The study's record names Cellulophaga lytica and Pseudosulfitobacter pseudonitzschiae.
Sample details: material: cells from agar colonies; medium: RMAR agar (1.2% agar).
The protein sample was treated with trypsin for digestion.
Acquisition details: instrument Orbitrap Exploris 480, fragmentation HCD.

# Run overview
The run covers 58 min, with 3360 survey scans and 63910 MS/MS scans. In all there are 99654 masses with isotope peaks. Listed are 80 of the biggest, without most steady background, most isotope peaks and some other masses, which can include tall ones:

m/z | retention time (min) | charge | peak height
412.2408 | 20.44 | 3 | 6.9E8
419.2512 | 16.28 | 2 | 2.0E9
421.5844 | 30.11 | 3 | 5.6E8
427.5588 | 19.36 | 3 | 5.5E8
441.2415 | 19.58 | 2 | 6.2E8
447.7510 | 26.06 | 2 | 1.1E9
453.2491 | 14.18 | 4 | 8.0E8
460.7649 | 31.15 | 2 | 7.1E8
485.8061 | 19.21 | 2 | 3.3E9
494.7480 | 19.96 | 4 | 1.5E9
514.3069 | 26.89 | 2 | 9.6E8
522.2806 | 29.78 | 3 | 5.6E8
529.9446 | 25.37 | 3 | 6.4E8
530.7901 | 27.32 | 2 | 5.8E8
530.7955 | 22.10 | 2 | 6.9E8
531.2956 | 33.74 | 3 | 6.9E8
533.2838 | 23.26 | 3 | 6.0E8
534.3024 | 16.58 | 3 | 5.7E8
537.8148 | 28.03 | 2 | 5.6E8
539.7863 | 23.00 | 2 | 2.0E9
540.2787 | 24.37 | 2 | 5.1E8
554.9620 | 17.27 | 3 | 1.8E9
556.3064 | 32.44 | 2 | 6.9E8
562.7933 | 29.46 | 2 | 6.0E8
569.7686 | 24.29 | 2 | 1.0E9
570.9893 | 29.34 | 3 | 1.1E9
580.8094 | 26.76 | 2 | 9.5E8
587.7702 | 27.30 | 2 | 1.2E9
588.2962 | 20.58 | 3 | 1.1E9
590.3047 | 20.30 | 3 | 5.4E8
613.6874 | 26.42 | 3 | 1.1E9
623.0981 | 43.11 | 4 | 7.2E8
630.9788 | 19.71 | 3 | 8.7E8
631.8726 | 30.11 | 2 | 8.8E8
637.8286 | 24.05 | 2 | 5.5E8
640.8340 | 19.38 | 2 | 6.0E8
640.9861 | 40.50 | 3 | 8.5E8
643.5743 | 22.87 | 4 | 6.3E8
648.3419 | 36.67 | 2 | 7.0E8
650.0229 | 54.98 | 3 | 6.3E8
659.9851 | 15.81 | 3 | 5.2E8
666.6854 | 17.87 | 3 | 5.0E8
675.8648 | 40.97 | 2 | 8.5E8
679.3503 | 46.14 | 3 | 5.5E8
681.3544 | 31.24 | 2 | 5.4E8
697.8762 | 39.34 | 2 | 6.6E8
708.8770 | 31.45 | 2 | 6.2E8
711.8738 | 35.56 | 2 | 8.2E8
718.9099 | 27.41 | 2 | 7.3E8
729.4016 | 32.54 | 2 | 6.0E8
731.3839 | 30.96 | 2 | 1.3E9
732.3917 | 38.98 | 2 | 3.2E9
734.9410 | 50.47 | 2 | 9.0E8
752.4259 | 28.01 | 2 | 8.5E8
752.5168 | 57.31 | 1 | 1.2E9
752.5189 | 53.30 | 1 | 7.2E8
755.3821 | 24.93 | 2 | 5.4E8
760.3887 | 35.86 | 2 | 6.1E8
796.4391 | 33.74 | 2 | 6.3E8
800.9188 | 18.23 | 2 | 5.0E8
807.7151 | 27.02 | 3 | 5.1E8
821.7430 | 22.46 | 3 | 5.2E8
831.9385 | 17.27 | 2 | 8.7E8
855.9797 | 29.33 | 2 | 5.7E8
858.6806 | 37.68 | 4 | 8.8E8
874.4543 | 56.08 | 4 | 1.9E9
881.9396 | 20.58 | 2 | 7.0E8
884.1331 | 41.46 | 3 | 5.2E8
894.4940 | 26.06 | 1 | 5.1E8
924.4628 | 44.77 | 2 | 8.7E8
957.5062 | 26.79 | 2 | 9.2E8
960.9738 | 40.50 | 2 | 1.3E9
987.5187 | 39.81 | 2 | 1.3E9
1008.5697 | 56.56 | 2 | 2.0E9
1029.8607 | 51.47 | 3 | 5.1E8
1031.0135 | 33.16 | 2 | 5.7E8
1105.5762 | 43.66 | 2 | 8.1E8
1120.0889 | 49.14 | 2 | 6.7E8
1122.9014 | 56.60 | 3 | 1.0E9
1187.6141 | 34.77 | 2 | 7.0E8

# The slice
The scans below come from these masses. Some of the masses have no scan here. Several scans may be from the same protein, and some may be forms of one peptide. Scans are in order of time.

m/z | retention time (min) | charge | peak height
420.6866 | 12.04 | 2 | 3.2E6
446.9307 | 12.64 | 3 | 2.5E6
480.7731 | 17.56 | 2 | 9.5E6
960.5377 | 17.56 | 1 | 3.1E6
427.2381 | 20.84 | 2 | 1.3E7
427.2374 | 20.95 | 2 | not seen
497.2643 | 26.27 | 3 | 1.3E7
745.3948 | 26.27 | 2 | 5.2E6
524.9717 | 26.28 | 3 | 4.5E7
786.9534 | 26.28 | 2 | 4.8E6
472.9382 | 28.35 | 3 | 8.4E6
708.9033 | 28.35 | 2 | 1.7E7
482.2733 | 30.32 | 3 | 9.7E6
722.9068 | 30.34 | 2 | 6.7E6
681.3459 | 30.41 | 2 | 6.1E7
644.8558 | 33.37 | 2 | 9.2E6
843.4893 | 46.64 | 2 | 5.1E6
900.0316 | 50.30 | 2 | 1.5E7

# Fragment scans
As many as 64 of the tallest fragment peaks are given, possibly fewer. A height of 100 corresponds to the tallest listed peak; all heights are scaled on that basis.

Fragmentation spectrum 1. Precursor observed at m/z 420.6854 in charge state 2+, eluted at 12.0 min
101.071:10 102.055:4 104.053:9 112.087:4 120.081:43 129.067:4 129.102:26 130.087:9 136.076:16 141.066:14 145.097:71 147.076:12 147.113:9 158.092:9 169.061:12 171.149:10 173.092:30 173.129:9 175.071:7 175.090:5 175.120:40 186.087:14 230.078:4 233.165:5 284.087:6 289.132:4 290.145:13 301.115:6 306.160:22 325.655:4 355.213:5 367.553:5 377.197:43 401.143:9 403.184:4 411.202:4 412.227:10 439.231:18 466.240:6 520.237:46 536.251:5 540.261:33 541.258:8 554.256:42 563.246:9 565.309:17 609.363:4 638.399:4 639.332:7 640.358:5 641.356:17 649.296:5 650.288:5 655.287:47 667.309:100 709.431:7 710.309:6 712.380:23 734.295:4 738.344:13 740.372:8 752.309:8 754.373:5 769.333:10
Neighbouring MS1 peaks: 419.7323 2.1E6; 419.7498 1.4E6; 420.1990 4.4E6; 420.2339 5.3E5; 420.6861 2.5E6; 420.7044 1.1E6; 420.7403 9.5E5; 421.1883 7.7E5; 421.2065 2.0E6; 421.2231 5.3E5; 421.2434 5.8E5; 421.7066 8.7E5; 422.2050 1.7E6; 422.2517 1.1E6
Candidate: ANDYAMR
Confidence: fairly confident, 90%
From: Imidazolonepropionase (Celly_0854, F0RCZ9)
Fragment ions: 655.287: y5, 377.197: y3, 175.120: y1, 540.261: y4, 306.160: y2, 136.076: imm Y, 186.087: b2, 169.061: b2-17, 769.333: y6, 158.092: a2, 104.053: imm M, 752.309: y6-17, 301.115: b3, 284.087: b3-17, 289.132: y2-17, 112.087: imm R-17
Probably co-isolated: SSIDTYR/2 at m/z 421.21, with 175.071: b2, 403.184: b4, 439.231: y3, 554.256: y4, 754.373: y6

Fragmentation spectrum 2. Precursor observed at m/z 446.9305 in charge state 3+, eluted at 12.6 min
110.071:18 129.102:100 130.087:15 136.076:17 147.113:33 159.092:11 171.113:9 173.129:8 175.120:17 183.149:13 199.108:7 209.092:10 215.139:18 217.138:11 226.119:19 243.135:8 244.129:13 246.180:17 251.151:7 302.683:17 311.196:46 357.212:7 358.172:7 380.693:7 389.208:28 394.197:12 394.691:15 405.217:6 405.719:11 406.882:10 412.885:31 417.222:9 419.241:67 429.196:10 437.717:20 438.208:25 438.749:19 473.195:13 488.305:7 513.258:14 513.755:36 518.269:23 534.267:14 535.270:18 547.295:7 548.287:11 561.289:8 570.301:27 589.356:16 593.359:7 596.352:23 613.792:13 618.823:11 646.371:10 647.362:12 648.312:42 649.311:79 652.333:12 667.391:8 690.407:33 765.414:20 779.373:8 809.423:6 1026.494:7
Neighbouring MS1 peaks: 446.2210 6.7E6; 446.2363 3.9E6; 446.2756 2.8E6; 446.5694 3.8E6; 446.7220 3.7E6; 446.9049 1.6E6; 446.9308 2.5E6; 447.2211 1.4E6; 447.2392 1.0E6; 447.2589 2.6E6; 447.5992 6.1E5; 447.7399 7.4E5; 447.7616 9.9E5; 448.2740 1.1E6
Candidate: HLKNGVTTIEVK
Confidence: fairly confident, 90%
From: Imidazolonepropionase (Celly_0854, F0RCZ9)
Fragment ions: 129.102: y1-18, 147.113: y1, 690.407: y6, 110.071: imm H, 246.180: y2, 589.356: y5, 130.087: y1-17, 488.305: y4, 547.295: b10^2+, 357.212: y3-18, 251.151: b2
Probably co-isolated: DKNDPFR/2 at m/z 446.22, with 175.120: y1, 244.129: b2, 358.172: b3, 419.241: y3, 473.195: b4, 534.267: y4, 648.312: y5

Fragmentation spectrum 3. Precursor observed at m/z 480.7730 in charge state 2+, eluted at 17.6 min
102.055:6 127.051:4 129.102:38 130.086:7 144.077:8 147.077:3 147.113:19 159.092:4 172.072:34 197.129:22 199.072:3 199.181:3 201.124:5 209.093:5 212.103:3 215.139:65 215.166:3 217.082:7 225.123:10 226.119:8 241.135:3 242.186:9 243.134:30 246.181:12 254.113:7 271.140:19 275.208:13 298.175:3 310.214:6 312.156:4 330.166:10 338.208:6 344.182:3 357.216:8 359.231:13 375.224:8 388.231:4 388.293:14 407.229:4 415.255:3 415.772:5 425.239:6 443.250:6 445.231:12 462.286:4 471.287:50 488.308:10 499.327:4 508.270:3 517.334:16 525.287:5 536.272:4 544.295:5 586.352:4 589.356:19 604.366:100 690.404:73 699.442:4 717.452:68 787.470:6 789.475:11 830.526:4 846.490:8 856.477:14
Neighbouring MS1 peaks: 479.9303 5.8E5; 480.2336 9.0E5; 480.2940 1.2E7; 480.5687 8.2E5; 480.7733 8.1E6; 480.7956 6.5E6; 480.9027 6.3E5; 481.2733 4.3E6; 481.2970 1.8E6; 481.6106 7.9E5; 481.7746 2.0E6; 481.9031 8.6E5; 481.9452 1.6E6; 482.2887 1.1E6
Against scan 2, this peptide measures about 378.24 Da lighter. Shared peaks include scan 2's y1, y2, y4, y5 and y6.
Candidate: NGVTTIEVK
Confidence: confident, 99%
From: Imidazolonepropionase (Celly_0854, F0RCZ9)
Fragment ions: 690.404: y6, 129.102: y1-18, 172.072: b2, 147.113: y1, 589.356: y5, 271.140: b3, 246.181: y2, 445.231: TTIE internal, 789.475: y7, 488.308: y4, 846.490: y8, 144.077: a2, 357.216: y3-18, 375.224: y3, 130.086: y1-17, 254.113: b3-17, 102.055: imm E, 344.182: TIE internal, 415.255: VTTI internal
Probably co-isolated: ELISELKK/2 at m/z 480.29, with 243.134: b2, 275.208: y2, 388.293: y3, 443.250: b4, 517.334: y4, 604.366: y5, 717.452: y6

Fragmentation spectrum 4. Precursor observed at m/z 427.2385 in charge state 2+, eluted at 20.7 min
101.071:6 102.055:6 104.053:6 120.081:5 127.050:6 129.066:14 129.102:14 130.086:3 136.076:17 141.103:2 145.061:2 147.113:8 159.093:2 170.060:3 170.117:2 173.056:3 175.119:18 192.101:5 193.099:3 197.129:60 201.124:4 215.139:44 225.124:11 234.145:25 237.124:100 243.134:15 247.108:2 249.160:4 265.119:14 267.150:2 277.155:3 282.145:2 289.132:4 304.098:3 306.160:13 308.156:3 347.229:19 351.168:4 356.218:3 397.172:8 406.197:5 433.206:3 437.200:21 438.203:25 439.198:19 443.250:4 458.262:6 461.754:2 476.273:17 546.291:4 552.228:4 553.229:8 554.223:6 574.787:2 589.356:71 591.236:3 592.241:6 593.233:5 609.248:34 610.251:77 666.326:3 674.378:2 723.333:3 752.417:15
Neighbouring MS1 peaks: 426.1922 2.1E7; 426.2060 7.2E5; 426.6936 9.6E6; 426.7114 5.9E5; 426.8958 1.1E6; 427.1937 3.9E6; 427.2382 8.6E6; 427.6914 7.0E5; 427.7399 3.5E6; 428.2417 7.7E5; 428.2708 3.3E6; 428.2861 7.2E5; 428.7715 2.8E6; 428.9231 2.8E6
Candidate: TYLEISK
Confidence: confident, 99%
From: Imidazolonepropionase (Celly_0854, F0RCZ9)
Fragment ions: 237.124: a2, 589.356: y5, 234.145: y2, 347.229: y3, 136.076: imm Y, 476.273: y4, 752.417: y6, 129.102: y1-18, 265.119: b2, 147.113: y1, 458.262: y4-18, 102.055: imm E, 406.197: YLE internal, 443.250: LEIS internal, 130.086: y1-17, 356.218: LEI internal, 247.108: b2-18

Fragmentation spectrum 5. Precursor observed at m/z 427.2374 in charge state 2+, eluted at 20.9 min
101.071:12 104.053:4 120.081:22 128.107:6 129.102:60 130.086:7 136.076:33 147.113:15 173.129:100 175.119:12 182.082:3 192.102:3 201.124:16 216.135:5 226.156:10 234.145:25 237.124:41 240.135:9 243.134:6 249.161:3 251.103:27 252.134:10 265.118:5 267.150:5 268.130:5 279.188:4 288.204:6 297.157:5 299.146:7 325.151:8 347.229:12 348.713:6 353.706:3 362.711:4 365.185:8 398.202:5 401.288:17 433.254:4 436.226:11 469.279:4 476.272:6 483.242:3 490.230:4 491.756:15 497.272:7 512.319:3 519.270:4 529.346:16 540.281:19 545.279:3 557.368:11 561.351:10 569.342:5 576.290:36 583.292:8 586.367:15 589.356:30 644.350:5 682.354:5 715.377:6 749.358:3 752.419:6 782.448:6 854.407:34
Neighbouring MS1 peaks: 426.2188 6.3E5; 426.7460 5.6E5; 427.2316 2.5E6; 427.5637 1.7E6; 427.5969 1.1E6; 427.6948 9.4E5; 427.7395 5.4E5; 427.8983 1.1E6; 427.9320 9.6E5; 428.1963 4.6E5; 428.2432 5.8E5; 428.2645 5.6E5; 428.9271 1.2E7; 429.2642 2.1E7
The same precursor as scan 4 and at about the same time. The peaks in common include scan 4's b2, y1, y2, y3, y4, y5 and y6.
Candidate: TYLEISK
Confidence: confident, 99%
From: Imidazolonepropionase (Celly_0854, F0RCZ9)
Fragment ions: 129.102: y1-18, 237.124: a2, 136.076: imm Y, 589.356: y5, 234.145: y2, 147.113: y1, 347.229: y3, 130.086: y1-17, 752.419: y6, 476.272: y4, 265.118: b2, 216.135: y2-18
Probably co-isolated: TVPKGDVFAMSK/3 at m/z 427.23, with 201.124: b2, 365.185: y3, 436.226: y4, 583.292: y5, 854.407: y8

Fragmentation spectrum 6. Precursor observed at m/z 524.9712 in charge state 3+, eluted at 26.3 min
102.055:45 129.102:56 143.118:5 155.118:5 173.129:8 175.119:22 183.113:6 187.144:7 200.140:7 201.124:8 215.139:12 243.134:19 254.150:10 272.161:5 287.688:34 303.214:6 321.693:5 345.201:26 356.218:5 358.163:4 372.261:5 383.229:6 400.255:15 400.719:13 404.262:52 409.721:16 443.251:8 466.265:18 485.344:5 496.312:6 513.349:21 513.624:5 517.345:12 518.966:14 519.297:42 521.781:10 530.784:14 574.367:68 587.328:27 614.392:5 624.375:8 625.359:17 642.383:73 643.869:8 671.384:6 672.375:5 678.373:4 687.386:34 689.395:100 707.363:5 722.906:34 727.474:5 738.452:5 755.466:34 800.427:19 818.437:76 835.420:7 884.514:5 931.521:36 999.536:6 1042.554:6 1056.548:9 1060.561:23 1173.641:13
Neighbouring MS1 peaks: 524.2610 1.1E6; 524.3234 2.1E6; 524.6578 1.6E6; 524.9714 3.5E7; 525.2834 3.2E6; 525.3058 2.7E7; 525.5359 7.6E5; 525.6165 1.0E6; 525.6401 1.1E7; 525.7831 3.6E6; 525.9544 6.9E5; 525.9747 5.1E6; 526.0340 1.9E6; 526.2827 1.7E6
Candidate: KASILELEDGITKR
Confidence: confident, 99%
From: Imidazolonepropionase (Celly_0854, F0RCZ9)
Fragment ions: 689.395: y6, 818.437: y7, 642.383: b6, 574.367: y5, 404.262: y3, 102.055: imm E, 519.297: parent-17^3+, 931.521: y8, 755.466: b7, 687.386: y12^2+, 722.906: y13^2+, 287.688: y5^2+, 587.328: y10^2+, 345.201: y6^2+, 1060.561: y9, 175.119: y1, 243.134: LE internal, 800.427: y7-18, 466.265: y8^2+, 625.359: b6-17, 409.721: y7^2+, 400.255: b4, 530.784: y9^2+, 518.966: parent-18^3+, 400.719: y7-18^2+, 1173.641: y10, 215.139: IT internal, 517.345: y4, 254.150: ASI-18 internal, 521.781: y9-18^2+, 1056.548: b10, 643.869: y11^2+, 624.375: b6-18, 173.129: SI-28 internal, 443.251: SILE internal, 201.124: SI internal, 187.144: IT-28 internal, 200.140: b2, 671.384: y6-18, 1042.554: y9-18, 496.312: b5-17, 303.214: y2, 999.536: b9, 183.113: b2-17, 383.229: b4-17, 727.474: a7, 614.392: a6, 356.218: ILE internal, 272.161: ASI internal, 372.261: a4, 321.693: b6^2+, 884.514: b8, 358.163: LED internal

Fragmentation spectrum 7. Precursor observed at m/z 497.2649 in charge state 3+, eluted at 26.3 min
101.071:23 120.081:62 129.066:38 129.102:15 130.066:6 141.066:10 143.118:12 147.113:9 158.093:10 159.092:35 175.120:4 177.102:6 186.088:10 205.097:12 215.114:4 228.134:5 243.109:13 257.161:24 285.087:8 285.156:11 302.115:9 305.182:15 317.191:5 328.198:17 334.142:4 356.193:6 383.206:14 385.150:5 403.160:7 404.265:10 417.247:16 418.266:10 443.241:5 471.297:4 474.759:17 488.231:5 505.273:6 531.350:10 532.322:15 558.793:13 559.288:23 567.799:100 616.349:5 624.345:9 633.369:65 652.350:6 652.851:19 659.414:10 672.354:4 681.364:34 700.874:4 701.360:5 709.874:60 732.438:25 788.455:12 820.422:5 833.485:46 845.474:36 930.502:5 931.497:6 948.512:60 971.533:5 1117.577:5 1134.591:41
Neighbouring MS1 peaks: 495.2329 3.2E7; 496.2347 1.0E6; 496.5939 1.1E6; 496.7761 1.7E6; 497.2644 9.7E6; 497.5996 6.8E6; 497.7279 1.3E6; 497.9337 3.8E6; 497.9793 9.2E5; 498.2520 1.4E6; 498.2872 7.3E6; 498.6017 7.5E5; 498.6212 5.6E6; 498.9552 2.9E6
Candidate: AGGGIWDTVTQTRK
Confidence: confident, 99%
From: Imidazolonepropionase (Celly_0854, F0RCZ9)
Fragment ions: 567.799: y9^2+, 633.369: y5, 948.512: y8, 709.874: y13^2+, 833.485: y7, 1134.591: y9, 129.066: b2, 159.092: imm W, 681.364: y12^2+, 732.438: y6, 559.288: y9-17^2+, 101.071: a2, 652.851: y11^2+, 474.759: y8^2+, 328.198: a5, 417.247: y7^2+, 532.322: y4, 129.102: y1-18, 243.109: b4, 558.793: y9-18^2+, 285.156: GGGI internal, 158.093: a3, 186.088: b3, 404.265: y3, 302.115: WD internal, 147.113: y1, 624.345: y10^2+, 403.160: WDT internal, 356.193: b5, 701.360: y13-17^2+, 930.502: y8-18, 228.134: GGI internal, 317.191: y5^2+, 385.150: WDT-18 internal, 700.874: y13-18^2+, 672.354: y12-18^2+, 215.114: a4

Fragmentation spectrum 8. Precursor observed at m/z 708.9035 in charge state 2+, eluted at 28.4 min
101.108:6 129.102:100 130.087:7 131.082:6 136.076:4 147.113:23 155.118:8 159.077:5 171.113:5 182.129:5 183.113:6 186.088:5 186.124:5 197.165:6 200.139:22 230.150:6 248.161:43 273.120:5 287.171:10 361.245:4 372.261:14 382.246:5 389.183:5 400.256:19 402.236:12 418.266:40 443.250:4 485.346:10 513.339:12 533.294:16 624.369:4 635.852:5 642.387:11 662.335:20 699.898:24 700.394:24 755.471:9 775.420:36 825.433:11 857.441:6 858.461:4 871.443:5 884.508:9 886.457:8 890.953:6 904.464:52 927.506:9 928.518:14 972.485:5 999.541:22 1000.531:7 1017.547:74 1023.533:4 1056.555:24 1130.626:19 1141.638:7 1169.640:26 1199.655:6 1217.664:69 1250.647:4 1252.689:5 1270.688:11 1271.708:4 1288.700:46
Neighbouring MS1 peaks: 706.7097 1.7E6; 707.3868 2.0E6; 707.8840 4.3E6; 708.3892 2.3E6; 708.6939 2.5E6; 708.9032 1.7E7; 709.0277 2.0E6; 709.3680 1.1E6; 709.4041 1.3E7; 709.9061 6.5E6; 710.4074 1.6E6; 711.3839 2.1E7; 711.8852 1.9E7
Against scan 6, this peptide measures about 156.10 Da lighter. The peaks in common include that scan's b2, b4, b6, b7, b8, b9 and b10. Moved by the same mass: that scan's y2 to 147.113 (y1 here), y3 to 248.161 (y2 here), y4 to 361.245 (y3 here), y5 to 418.266 (y4 here), y6 to 533.294 (y5 here).
Candidate: KASILELEDGITK
Confidence: confident, 99%
From: Imidazolonepropionase (Celly_0854, F0RCZ9)
Fragment ions: 129.102: y1-18, 1017.547: y9, 1217.664: y11, 904.464: y8, 1288.700: y12, 248.161: y2, 418.266: y4, 775.420: y7, 1169.640: b11, 700.394: parent-17^2+, 1056.555: b10, 699.898: parent-18^2+, 147.113: y1, 200.139: b2, 999.541: b9, 662.335: y6, 400.256: b4, 1130.626: y10, 533.294: y5, 372.261: a4, 513.339: b5, 1270.688: b12, 642.387: b6, 485.346: a5, 287.171: b3, 755.471: b7, 884.508: b8, 886.457: y8-18, 130.087: y1-17, 183.113: b2-17, 131.082: AS-28 internal, 101.108: a1, 1199.655: y11-18, 230.150: y2-18, 182.129: b2-18, 159.077: AS internal, 1252.689: b12-18, 635.852: b12^2+, 382.246: b4-18, 171.113: GI internal, 624.369: b6-18, 361.245: y3, 443.250: SILE internal

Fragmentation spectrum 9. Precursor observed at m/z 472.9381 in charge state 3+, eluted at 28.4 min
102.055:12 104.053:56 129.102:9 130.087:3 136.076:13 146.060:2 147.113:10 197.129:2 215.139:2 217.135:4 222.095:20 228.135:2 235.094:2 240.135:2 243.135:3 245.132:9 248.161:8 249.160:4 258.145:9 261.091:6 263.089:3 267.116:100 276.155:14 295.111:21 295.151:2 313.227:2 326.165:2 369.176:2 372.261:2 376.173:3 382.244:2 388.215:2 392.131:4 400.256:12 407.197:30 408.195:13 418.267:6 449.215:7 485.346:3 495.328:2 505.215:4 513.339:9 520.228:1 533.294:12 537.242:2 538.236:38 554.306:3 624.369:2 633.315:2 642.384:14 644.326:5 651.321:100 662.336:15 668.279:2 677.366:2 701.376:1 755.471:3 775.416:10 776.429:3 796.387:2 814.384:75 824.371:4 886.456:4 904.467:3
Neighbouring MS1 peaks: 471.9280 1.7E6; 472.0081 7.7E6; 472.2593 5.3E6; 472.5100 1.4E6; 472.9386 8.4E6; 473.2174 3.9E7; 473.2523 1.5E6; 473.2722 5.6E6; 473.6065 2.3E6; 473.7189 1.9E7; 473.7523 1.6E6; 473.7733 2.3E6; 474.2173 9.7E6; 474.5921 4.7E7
The same neutral mass as scan 8, at another charge and at about the same time. The peaks in common include scan 8's b7, y1, y2, y4, y5, y6, y7 and y8.
Candidate: KASILELEDGITK
Confidence: confident, 99%
From: Imidazolonepropionase (Celly_0854, F0RCZ9)
Fragment ions: 662.336: y6, 642.384: b6, 400.256: b4, 102.055: imm E, 533.294: y5, 147.113: y1, 775.416: y7, 258.145: y5-18^2+, 129.102: y1-18, 513.339: b5, 248.161: y2, 418.267: y4, 644.326: y6-18, 886.456: y8-18, 904.467: y8, 755.471: b7, 130.087: y1-17, 485.346: a5, 624.369: b6-18, 388.215: y7^2+, 382.244: b4-18, 372.261: a4, 495.328: b5-18
Probably co-isolated: MYLMMEK/2 at m/z 473.22, with 276.155: y2, 295.111: b2, 407.197: y3, 408.195: b3, 538.236: y4, 651.321: y5, 814.384: y6

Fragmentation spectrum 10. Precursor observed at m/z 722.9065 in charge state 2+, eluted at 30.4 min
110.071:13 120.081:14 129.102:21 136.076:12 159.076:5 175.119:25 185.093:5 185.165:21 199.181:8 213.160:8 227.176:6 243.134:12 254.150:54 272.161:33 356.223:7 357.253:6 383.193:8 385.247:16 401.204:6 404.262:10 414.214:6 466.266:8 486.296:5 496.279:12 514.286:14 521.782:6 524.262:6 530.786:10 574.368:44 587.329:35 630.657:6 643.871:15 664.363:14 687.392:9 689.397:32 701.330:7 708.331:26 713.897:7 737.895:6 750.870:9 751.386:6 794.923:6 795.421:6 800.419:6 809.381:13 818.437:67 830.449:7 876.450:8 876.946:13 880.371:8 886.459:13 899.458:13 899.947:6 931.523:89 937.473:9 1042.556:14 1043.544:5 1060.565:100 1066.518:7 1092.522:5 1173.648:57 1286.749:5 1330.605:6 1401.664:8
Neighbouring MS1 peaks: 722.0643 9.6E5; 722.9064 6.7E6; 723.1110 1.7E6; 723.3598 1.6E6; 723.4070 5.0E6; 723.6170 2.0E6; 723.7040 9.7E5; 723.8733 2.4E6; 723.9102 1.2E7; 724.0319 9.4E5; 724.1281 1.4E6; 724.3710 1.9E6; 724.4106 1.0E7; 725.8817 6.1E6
Relative to scan 6, the neutral mass is about 128.09 Da lighter. The peaks in common include that scan's y8, y8^2+, y9, y9^2+, y10, y10^2+, y11^2+ and y12^2+. Shifted by that mass: that scan's b4 to 272.161 (b3 here), b6 to 514.286 (b5 here).
Candidate: ASILELEDGITKR
Confidence: confident, 99%
From: Imidazolonepropionase (Celly_0854, F0RCZ9)
Fragment ions: 1060.565: y9, 931.523: y8, 818.437: y7, 1173.648: y10, 254.150: b3-18, 574.368: y5, 587.329: y10^2+, 272.161: b3, 689.397: y6, 175.119: y1, 385.247: b4, 643.871: y11^2+, 1042.556: y9-18, 514.286: b5, 243.134: LE internal, 496.279: b5-18, 530.786: y9^2+, 404.262: y3, 687.392: y12^2+, 199.181: IL-28 internal, 466.266: y8^2+, 713.897: parent-18^2+, 521.782: y9-18^2+, 227.176: IL internal, 357.253: a4, 159.076: b2, 1043.544: y9-17, 486.296: a5

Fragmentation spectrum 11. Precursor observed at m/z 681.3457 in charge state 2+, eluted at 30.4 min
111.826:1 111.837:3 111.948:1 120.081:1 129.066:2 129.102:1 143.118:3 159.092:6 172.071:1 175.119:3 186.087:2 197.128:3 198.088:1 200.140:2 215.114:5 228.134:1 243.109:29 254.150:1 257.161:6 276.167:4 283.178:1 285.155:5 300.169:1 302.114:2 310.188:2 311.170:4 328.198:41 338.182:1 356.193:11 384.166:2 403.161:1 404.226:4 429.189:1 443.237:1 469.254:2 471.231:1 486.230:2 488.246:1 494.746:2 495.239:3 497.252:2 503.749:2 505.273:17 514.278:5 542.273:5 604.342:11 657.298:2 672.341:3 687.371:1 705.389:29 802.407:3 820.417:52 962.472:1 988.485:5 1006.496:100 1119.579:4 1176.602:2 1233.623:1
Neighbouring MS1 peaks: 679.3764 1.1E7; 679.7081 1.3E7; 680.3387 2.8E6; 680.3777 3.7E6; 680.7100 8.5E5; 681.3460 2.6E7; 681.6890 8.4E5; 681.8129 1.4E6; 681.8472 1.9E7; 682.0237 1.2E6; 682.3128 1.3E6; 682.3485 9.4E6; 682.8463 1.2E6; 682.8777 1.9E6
Compared with scan 7, the neutral mass is about 128.10 Da lighter. The peaks in common include that scan's b2, b3, b4 and b5. Moved by the same mass: scan 7's y3 to 276.167 (y2 here), y4 to 404.226 (y3 here), y5 to 505.273 (y4 here), y6 to 604.342 (y5 here), y7 to 705.389 (y6 here).
Candidate: AGGGIWDTVTQTR
Confidence: confident, 99%
From: Imidazolonepropionase (Celly_0854, F0RCZ9)
Fragment ions: 1006.496: y8, 820.417: y7, 328.198: a5, 243.109: b4, 705.389: y6, 505.273: y4, 356.193: b5, 604.342: y5, 159.092: imm W, 542.273: b6, 215.114: a4, 514.278: a6, 988.485: y8-18, 285.155: GGGI internal, 1119.579: y9, 404.226: y3, 276.167: y2, 175.119: y1, 495.239: y8-17^2+, 672.341: parent-18^2+, 802.407: y7-18, 503.749: y8^2+, 657.298: b7, 129.066: b2, 1176.602: y10, 302.114: WD internal, 494.746: y8-18^2+, 186.087: b3, 172.071: GGG internal, 1233.623: y11, 488.246: y4-17, 300.169: IW internal, 338.182: b5-18, 403.161: WDT internal, 228.134: GGI internal

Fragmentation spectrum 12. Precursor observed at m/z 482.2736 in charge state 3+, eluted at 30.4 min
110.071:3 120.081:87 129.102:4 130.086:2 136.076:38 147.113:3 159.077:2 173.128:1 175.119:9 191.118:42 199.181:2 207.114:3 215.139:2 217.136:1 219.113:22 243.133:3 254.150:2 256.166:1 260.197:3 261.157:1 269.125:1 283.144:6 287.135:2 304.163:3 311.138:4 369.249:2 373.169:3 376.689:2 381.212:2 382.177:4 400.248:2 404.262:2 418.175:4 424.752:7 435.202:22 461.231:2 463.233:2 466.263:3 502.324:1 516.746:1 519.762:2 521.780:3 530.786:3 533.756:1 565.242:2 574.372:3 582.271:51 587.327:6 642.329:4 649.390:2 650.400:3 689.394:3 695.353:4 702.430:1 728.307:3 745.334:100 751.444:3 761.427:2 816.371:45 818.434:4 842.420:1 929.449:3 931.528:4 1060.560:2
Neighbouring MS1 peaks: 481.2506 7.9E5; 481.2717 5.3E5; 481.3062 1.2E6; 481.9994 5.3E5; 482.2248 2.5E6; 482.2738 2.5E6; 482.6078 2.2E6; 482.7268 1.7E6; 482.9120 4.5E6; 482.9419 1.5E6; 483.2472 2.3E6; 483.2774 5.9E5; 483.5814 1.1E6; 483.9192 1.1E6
Same neutral mass as scan 10, in a different charge state and at about the same time. Shared peaks include that scan's y5, y6, y7, y8, y8^2+, y9, y9^2+ and y10^2+.
Candidate: ASILELEDGITKR
Confidence: fairly confident, 90%
From: Imidazolonepropionase (Celly_0854, F0RCZ9)
Fragment ions: 175.119: y1, 587.327: y10^2+, 818.434: y7, 931.528: y8, 689.394: y6, 521.780: y9-18^2+, 530.786: y9^2+, 466.263: y8^2+, 574.372: y5, 159.077: b2, 1060.560: y9, 404.262: y3, 254.150: b3-18

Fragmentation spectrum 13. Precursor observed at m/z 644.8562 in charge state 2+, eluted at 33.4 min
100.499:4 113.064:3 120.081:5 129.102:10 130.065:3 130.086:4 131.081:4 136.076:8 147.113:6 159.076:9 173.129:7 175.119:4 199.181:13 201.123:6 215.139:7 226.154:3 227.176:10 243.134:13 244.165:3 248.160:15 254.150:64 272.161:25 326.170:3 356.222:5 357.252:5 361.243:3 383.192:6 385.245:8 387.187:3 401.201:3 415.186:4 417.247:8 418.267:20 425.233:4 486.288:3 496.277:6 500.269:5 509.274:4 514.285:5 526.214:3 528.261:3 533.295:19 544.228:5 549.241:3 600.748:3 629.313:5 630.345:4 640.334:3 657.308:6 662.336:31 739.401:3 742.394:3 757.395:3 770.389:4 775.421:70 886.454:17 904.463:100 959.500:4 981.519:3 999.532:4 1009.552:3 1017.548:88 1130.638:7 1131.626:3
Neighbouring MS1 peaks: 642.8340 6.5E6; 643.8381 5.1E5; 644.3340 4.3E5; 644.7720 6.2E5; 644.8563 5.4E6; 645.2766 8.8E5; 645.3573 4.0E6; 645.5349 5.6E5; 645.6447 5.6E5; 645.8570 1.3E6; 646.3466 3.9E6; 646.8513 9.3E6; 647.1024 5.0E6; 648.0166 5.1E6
Compared with scan 8, this peptide measures about 128.09 Da lighter. The peaks in common include scan 8's y3, y4, y5, y6, y7, y8, y9 and y10. Moved by the same mass: that scan's b3 to 159.076 (b2 here), b4 to 272.161 (b3 here), b5 to 385.245 (b4 here), b6 to 514.285 (b5 here).
Candidate: ASILELEDGITK
Confidence: confident, 99%
From: Imidazolonepropionase (Celly_0854, F0RCZ9)
Fragment ions: 904.463: y8, 1017.548: y9, 775.421: y7, 254.150: b3-18, 662.336: y6, 272.161: b3, 418.267: y4, 533.295: y5, 886.454: y8-18, 248.160: y2, 199.181: IL-28 internal, 243.134: LE internal, 129.102: y1-18, 227.176: IL internal, 159.076: b2, 385.245: b4, 215.139: IT internal, 1130.638: y10, 173.129: SI-28 internal, 201.123: SI internal, 496.277: b5-18, 147.113: y1, 500.269: y9-18^2+, 357.252: a4, 514.285: b5, 415.186: LEDG internal, 130.086: y1-17, 131.081: a2, 509.274: y9^2+, 999.532: y9-18, 361.243: y3, 244.165: a3, 387.187: DGIT internal

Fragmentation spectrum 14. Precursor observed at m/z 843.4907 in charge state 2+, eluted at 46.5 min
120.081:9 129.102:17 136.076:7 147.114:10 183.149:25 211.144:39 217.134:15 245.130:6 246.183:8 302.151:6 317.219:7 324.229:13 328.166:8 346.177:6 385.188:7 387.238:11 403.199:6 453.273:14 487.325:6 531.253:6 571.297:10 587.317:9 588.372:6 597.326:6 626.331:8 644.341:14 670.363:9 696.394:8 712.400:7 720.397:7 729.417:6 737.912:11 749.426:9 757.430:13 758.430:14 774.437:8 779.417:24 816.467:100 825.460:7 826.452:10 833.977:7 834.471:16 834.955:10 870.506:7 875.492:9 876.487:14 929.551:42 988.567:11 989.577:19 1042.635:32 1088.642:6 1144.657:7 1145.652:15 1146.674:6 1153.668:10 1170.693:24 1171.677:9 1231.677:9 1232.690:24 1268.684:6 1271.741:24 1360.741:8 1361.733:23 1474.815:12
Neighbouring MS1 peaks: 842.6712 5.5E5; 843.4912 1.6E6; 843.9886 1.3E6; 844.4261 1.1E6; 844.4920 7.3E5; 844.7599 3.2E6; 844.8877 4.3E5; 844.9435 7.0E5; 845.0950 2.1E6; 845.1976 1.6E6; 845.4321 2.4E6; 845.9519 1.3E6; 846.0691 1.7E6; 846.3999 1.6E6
Candidate: IGPFTQLLPMTGIAVK
Confidence: confident, 99%
From: Imidazolonepropionase (Celly_0854, F0RCZ9)
Fragment ions: 816.467: y8, 929.551: y9, 211.144: LP internal, 1042.635: y10, 183.149: LP-28 internal, 1170.693: y11, 1271.741: y12, 129.102: y1-18, 217.134: PF-28 internal, 758.430: y14^2+, 644.341: b6, 757.430: b7, 324.229: LLP internal, 147.114: y1, 1153.668: y11-17, 587.317: PFTQL internal, 120.081: imm F, 749.426: y14-18^2+, 626.331: b6-18, 328.166: PFT-18 internal, 246.183: y2, 317.219: y3, 870.506: b8, 346.177: PFT internal, 487.325: y5, 302.151: GPF internal, 588.372: y6, 403.199: GPFT internal, 245.130: PF internal

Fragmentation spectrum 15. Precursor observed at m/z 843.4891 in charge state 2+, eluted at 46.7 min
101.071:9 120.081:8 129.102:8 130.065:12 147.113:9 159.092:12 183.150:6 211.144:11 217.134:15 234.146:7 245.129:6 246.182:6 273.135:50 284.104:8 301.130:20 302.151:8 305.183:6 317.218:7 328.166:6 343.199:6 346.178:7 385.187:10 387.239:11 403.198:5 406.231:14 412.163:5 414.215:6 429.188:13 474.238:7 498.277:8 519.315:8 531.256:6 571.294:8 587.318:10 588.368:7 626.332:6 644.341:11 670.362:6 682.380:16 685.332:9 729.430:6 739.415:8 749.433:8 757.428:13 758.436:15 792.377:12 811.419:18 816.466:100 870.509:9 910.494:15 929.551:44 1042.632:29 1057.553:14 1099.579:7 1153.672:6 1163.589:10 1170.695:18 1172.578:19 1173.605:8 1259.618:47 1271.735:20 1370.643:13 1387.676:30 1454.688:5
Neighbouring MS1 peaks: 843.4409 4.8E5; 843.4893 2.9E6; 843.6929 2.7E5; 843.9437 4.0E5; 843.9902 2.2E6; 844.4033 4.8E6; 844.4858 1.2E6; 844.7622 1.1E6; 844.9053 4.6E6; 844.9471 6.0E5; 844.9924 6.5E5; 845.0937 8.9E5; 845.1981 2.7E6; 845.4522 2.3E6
Same precursor as scan 14 and at about the same time. Recurring here: scan 14's y3, y6, y8, y9, y10, y11, y12 and y14^2+.
Candidate: IGPFTQLLPMTGIAVK
Confidence: confident, 99%
From: Imidazolonepropionase (Celly_0854, F0RCZ9)
Fragment ions: 816.466: y8, 929.551: y9, 1042.632: y10, 1271.735: y12, 1170.695: y11, 758.436: y14^2+, 757.428: b7, 644.341: b6, 587.318: PFTQL internal, 870.509: b8, 147.113: y1, 101.071: imm Q, 571.294: PMTGIA internal, 302.151: GPF internal, 120.081: imm F, 749.433: y14-18^2+, 129.102: y1-18, 498.277: b5-18, 739.415: b7-18, 474.238: PFTQ internal, 317.218: y3, 588.368: y6, 346.178: PFT internal, 343.199: TQL internal, 328.166: PFT-18 internal, 626.332: b6-18, 246.182: y2, 1153.672: y11-17, 729.430: a7, 403.198: GPFT internal

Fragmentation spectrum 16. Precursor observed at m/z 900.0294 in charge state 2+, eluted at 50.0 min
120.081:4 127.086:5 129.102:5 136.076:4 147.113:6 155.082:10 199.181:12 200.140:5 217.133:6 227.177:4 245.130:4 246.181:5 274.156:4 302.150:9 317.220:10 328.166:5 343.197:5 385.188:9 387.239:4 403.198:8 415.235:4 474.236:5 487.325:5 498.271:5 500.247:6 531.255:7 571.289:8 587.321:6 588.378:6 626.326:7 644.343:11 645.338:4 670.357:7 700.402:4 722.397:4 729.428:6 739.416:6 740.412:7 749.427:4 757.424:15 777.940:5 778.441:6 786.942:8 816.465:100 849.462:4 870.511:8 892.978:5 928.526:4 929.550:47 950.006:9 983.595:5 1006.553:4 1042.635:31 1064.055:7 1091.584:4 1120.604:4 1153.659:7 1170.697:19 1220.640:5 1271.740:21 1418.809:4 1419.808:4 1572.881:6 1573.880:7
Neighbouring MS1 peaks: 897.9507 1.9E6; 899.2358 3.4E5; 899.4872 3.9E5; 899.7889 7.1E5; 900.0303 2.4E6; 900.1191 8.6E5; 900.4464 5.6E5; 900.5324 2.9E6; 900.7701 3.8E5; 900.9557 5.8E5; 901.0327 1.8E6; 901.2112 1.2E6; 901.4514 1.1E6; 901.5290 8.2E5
Compared with scan 14, the neutral mass is about 113.08 Da heavier. The peaks in common include scan 14's y3, y5, y6, y8, y9, y10, y11 and y12. Shifted by that mass: that scan's b6 to 757.424 (b7 here), b7 to 870.511 (b8 here), b8 to 983.595 (b9 here).
Candidate: LIGPFTQLLPMTGIAVK
Confidence: confident, 99%
From: Imidazolonepropionase (Celly_0854, F0RCZ9)
Fragment ions: 816.465: y8, 929.550: y9, 1042.635: y10, 1271.740: y12, 1170.697: y11, 757.424: b7, 199.181: a2, 317.220: y3, 155.082: GP internal, 302.150: GPF internal, 571.289: PMTGIA internal, 403.198: GPFT internal, 786.942: y15^2+, 870.511: b8, 1153.659: y11-17, 1573.880: y15 iso1, 588.378: y6, 147.113: y1, 739.416: b7-18, 729.428: a7, 1572.881: y15, 778.441: y15-18^2+ iso1, 217.133: PF-28 internal, 587.321: PFTQL internal, 129.102: y1-18, 983.595: b9, 127.086: GP-28 internal, 777.940: y15-18^2+, 487.325: y5, 474.236: PFTQ internal, 343.197: TQL internal, 246.181: y2, 749.427: y14-18^2+, 227.177: b2, 1419.808: y13 iso1, 1418.809: y13, 120.081: imm F, 245.130: PF internal, 415.235: IGPF internal, 700.402: PFTQLL internal

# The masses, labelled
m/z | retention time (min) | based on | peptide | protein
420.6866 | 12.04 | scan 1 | ANDYAMR | Imidazolonepropionase (F0RCZ9)
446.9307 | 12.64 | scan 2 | HLKNGVTTIEVK | Imidazolonepropionase (F0RCZ9)
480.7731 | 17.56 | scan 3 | NGVTTIEVK | Imidazolonepropionase (F0RCZ9)
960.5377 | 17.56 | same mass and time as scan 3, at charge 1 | NGVTTIEVK | Imidazolonepropionase (F0RCZ9)
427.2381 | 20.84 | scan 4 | TYLEISK | Imidazolonepropionase (F0RCZ9)
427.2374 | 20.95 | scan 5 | TYLEISK | Imidazolonepropionase (F0RCZ9)
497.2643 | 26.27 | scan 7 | AGGGIWDTVTQTRK | Imidazolonepropionase (F0RCZ9)
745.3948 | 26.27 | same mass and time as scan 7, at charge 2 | AGGGIWDTVTQTRK | Imidazolonepropionase (F0RCZ9)
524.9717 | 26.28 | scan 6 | KASILELEDGITKR | Imidazolonepropionase (F0RCZ9)
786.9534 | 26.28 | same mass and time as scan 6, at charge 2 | KASILELEDGITKR | Imidazolonepropionase (F0RCZ9)
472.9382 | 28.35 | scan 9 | KASILELEDGITK | Imidazolonepropionase (F0RCZ9)
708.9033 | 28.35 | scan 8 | KASILELEDGITK | Imidazolonepropionase (F0RCZ9)
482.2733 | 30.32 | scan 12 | ASILELEDGITKR | Imidazolonepropionase (F0RCZ9)
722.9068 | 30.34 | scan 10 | ASILELEDGITKR | Imidazolonepropionase (F0RCZ9)
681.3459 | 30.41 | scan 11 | AGGGIWDTVTQTR | Imidazolonepropionase (F0RCZ9)
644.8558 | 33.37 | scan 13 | ASILELEDGITK | Imidazolonepropionase (F0RCZ9)
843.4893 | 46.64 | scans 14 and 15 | IGPFTQLLPMTGIAVK | Imidazolonepropionase (F0RCZ9)
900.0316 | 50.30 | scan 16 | LIGPFTQLLPMTGIAVK | Imidazolonepropionase (F0RCZ9)

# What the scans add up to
- Scans 1, 2, 3, 4, 5, 6, 7, 8, 9, 10, 11, 12, 13, 14, 15 and 16: 12 peptides of Imidazolonepropionase (Celly_0854, F0RCZ9). These scans cover residues 12-28, 98-104, 109-142 and 146-157 of its 419 residues.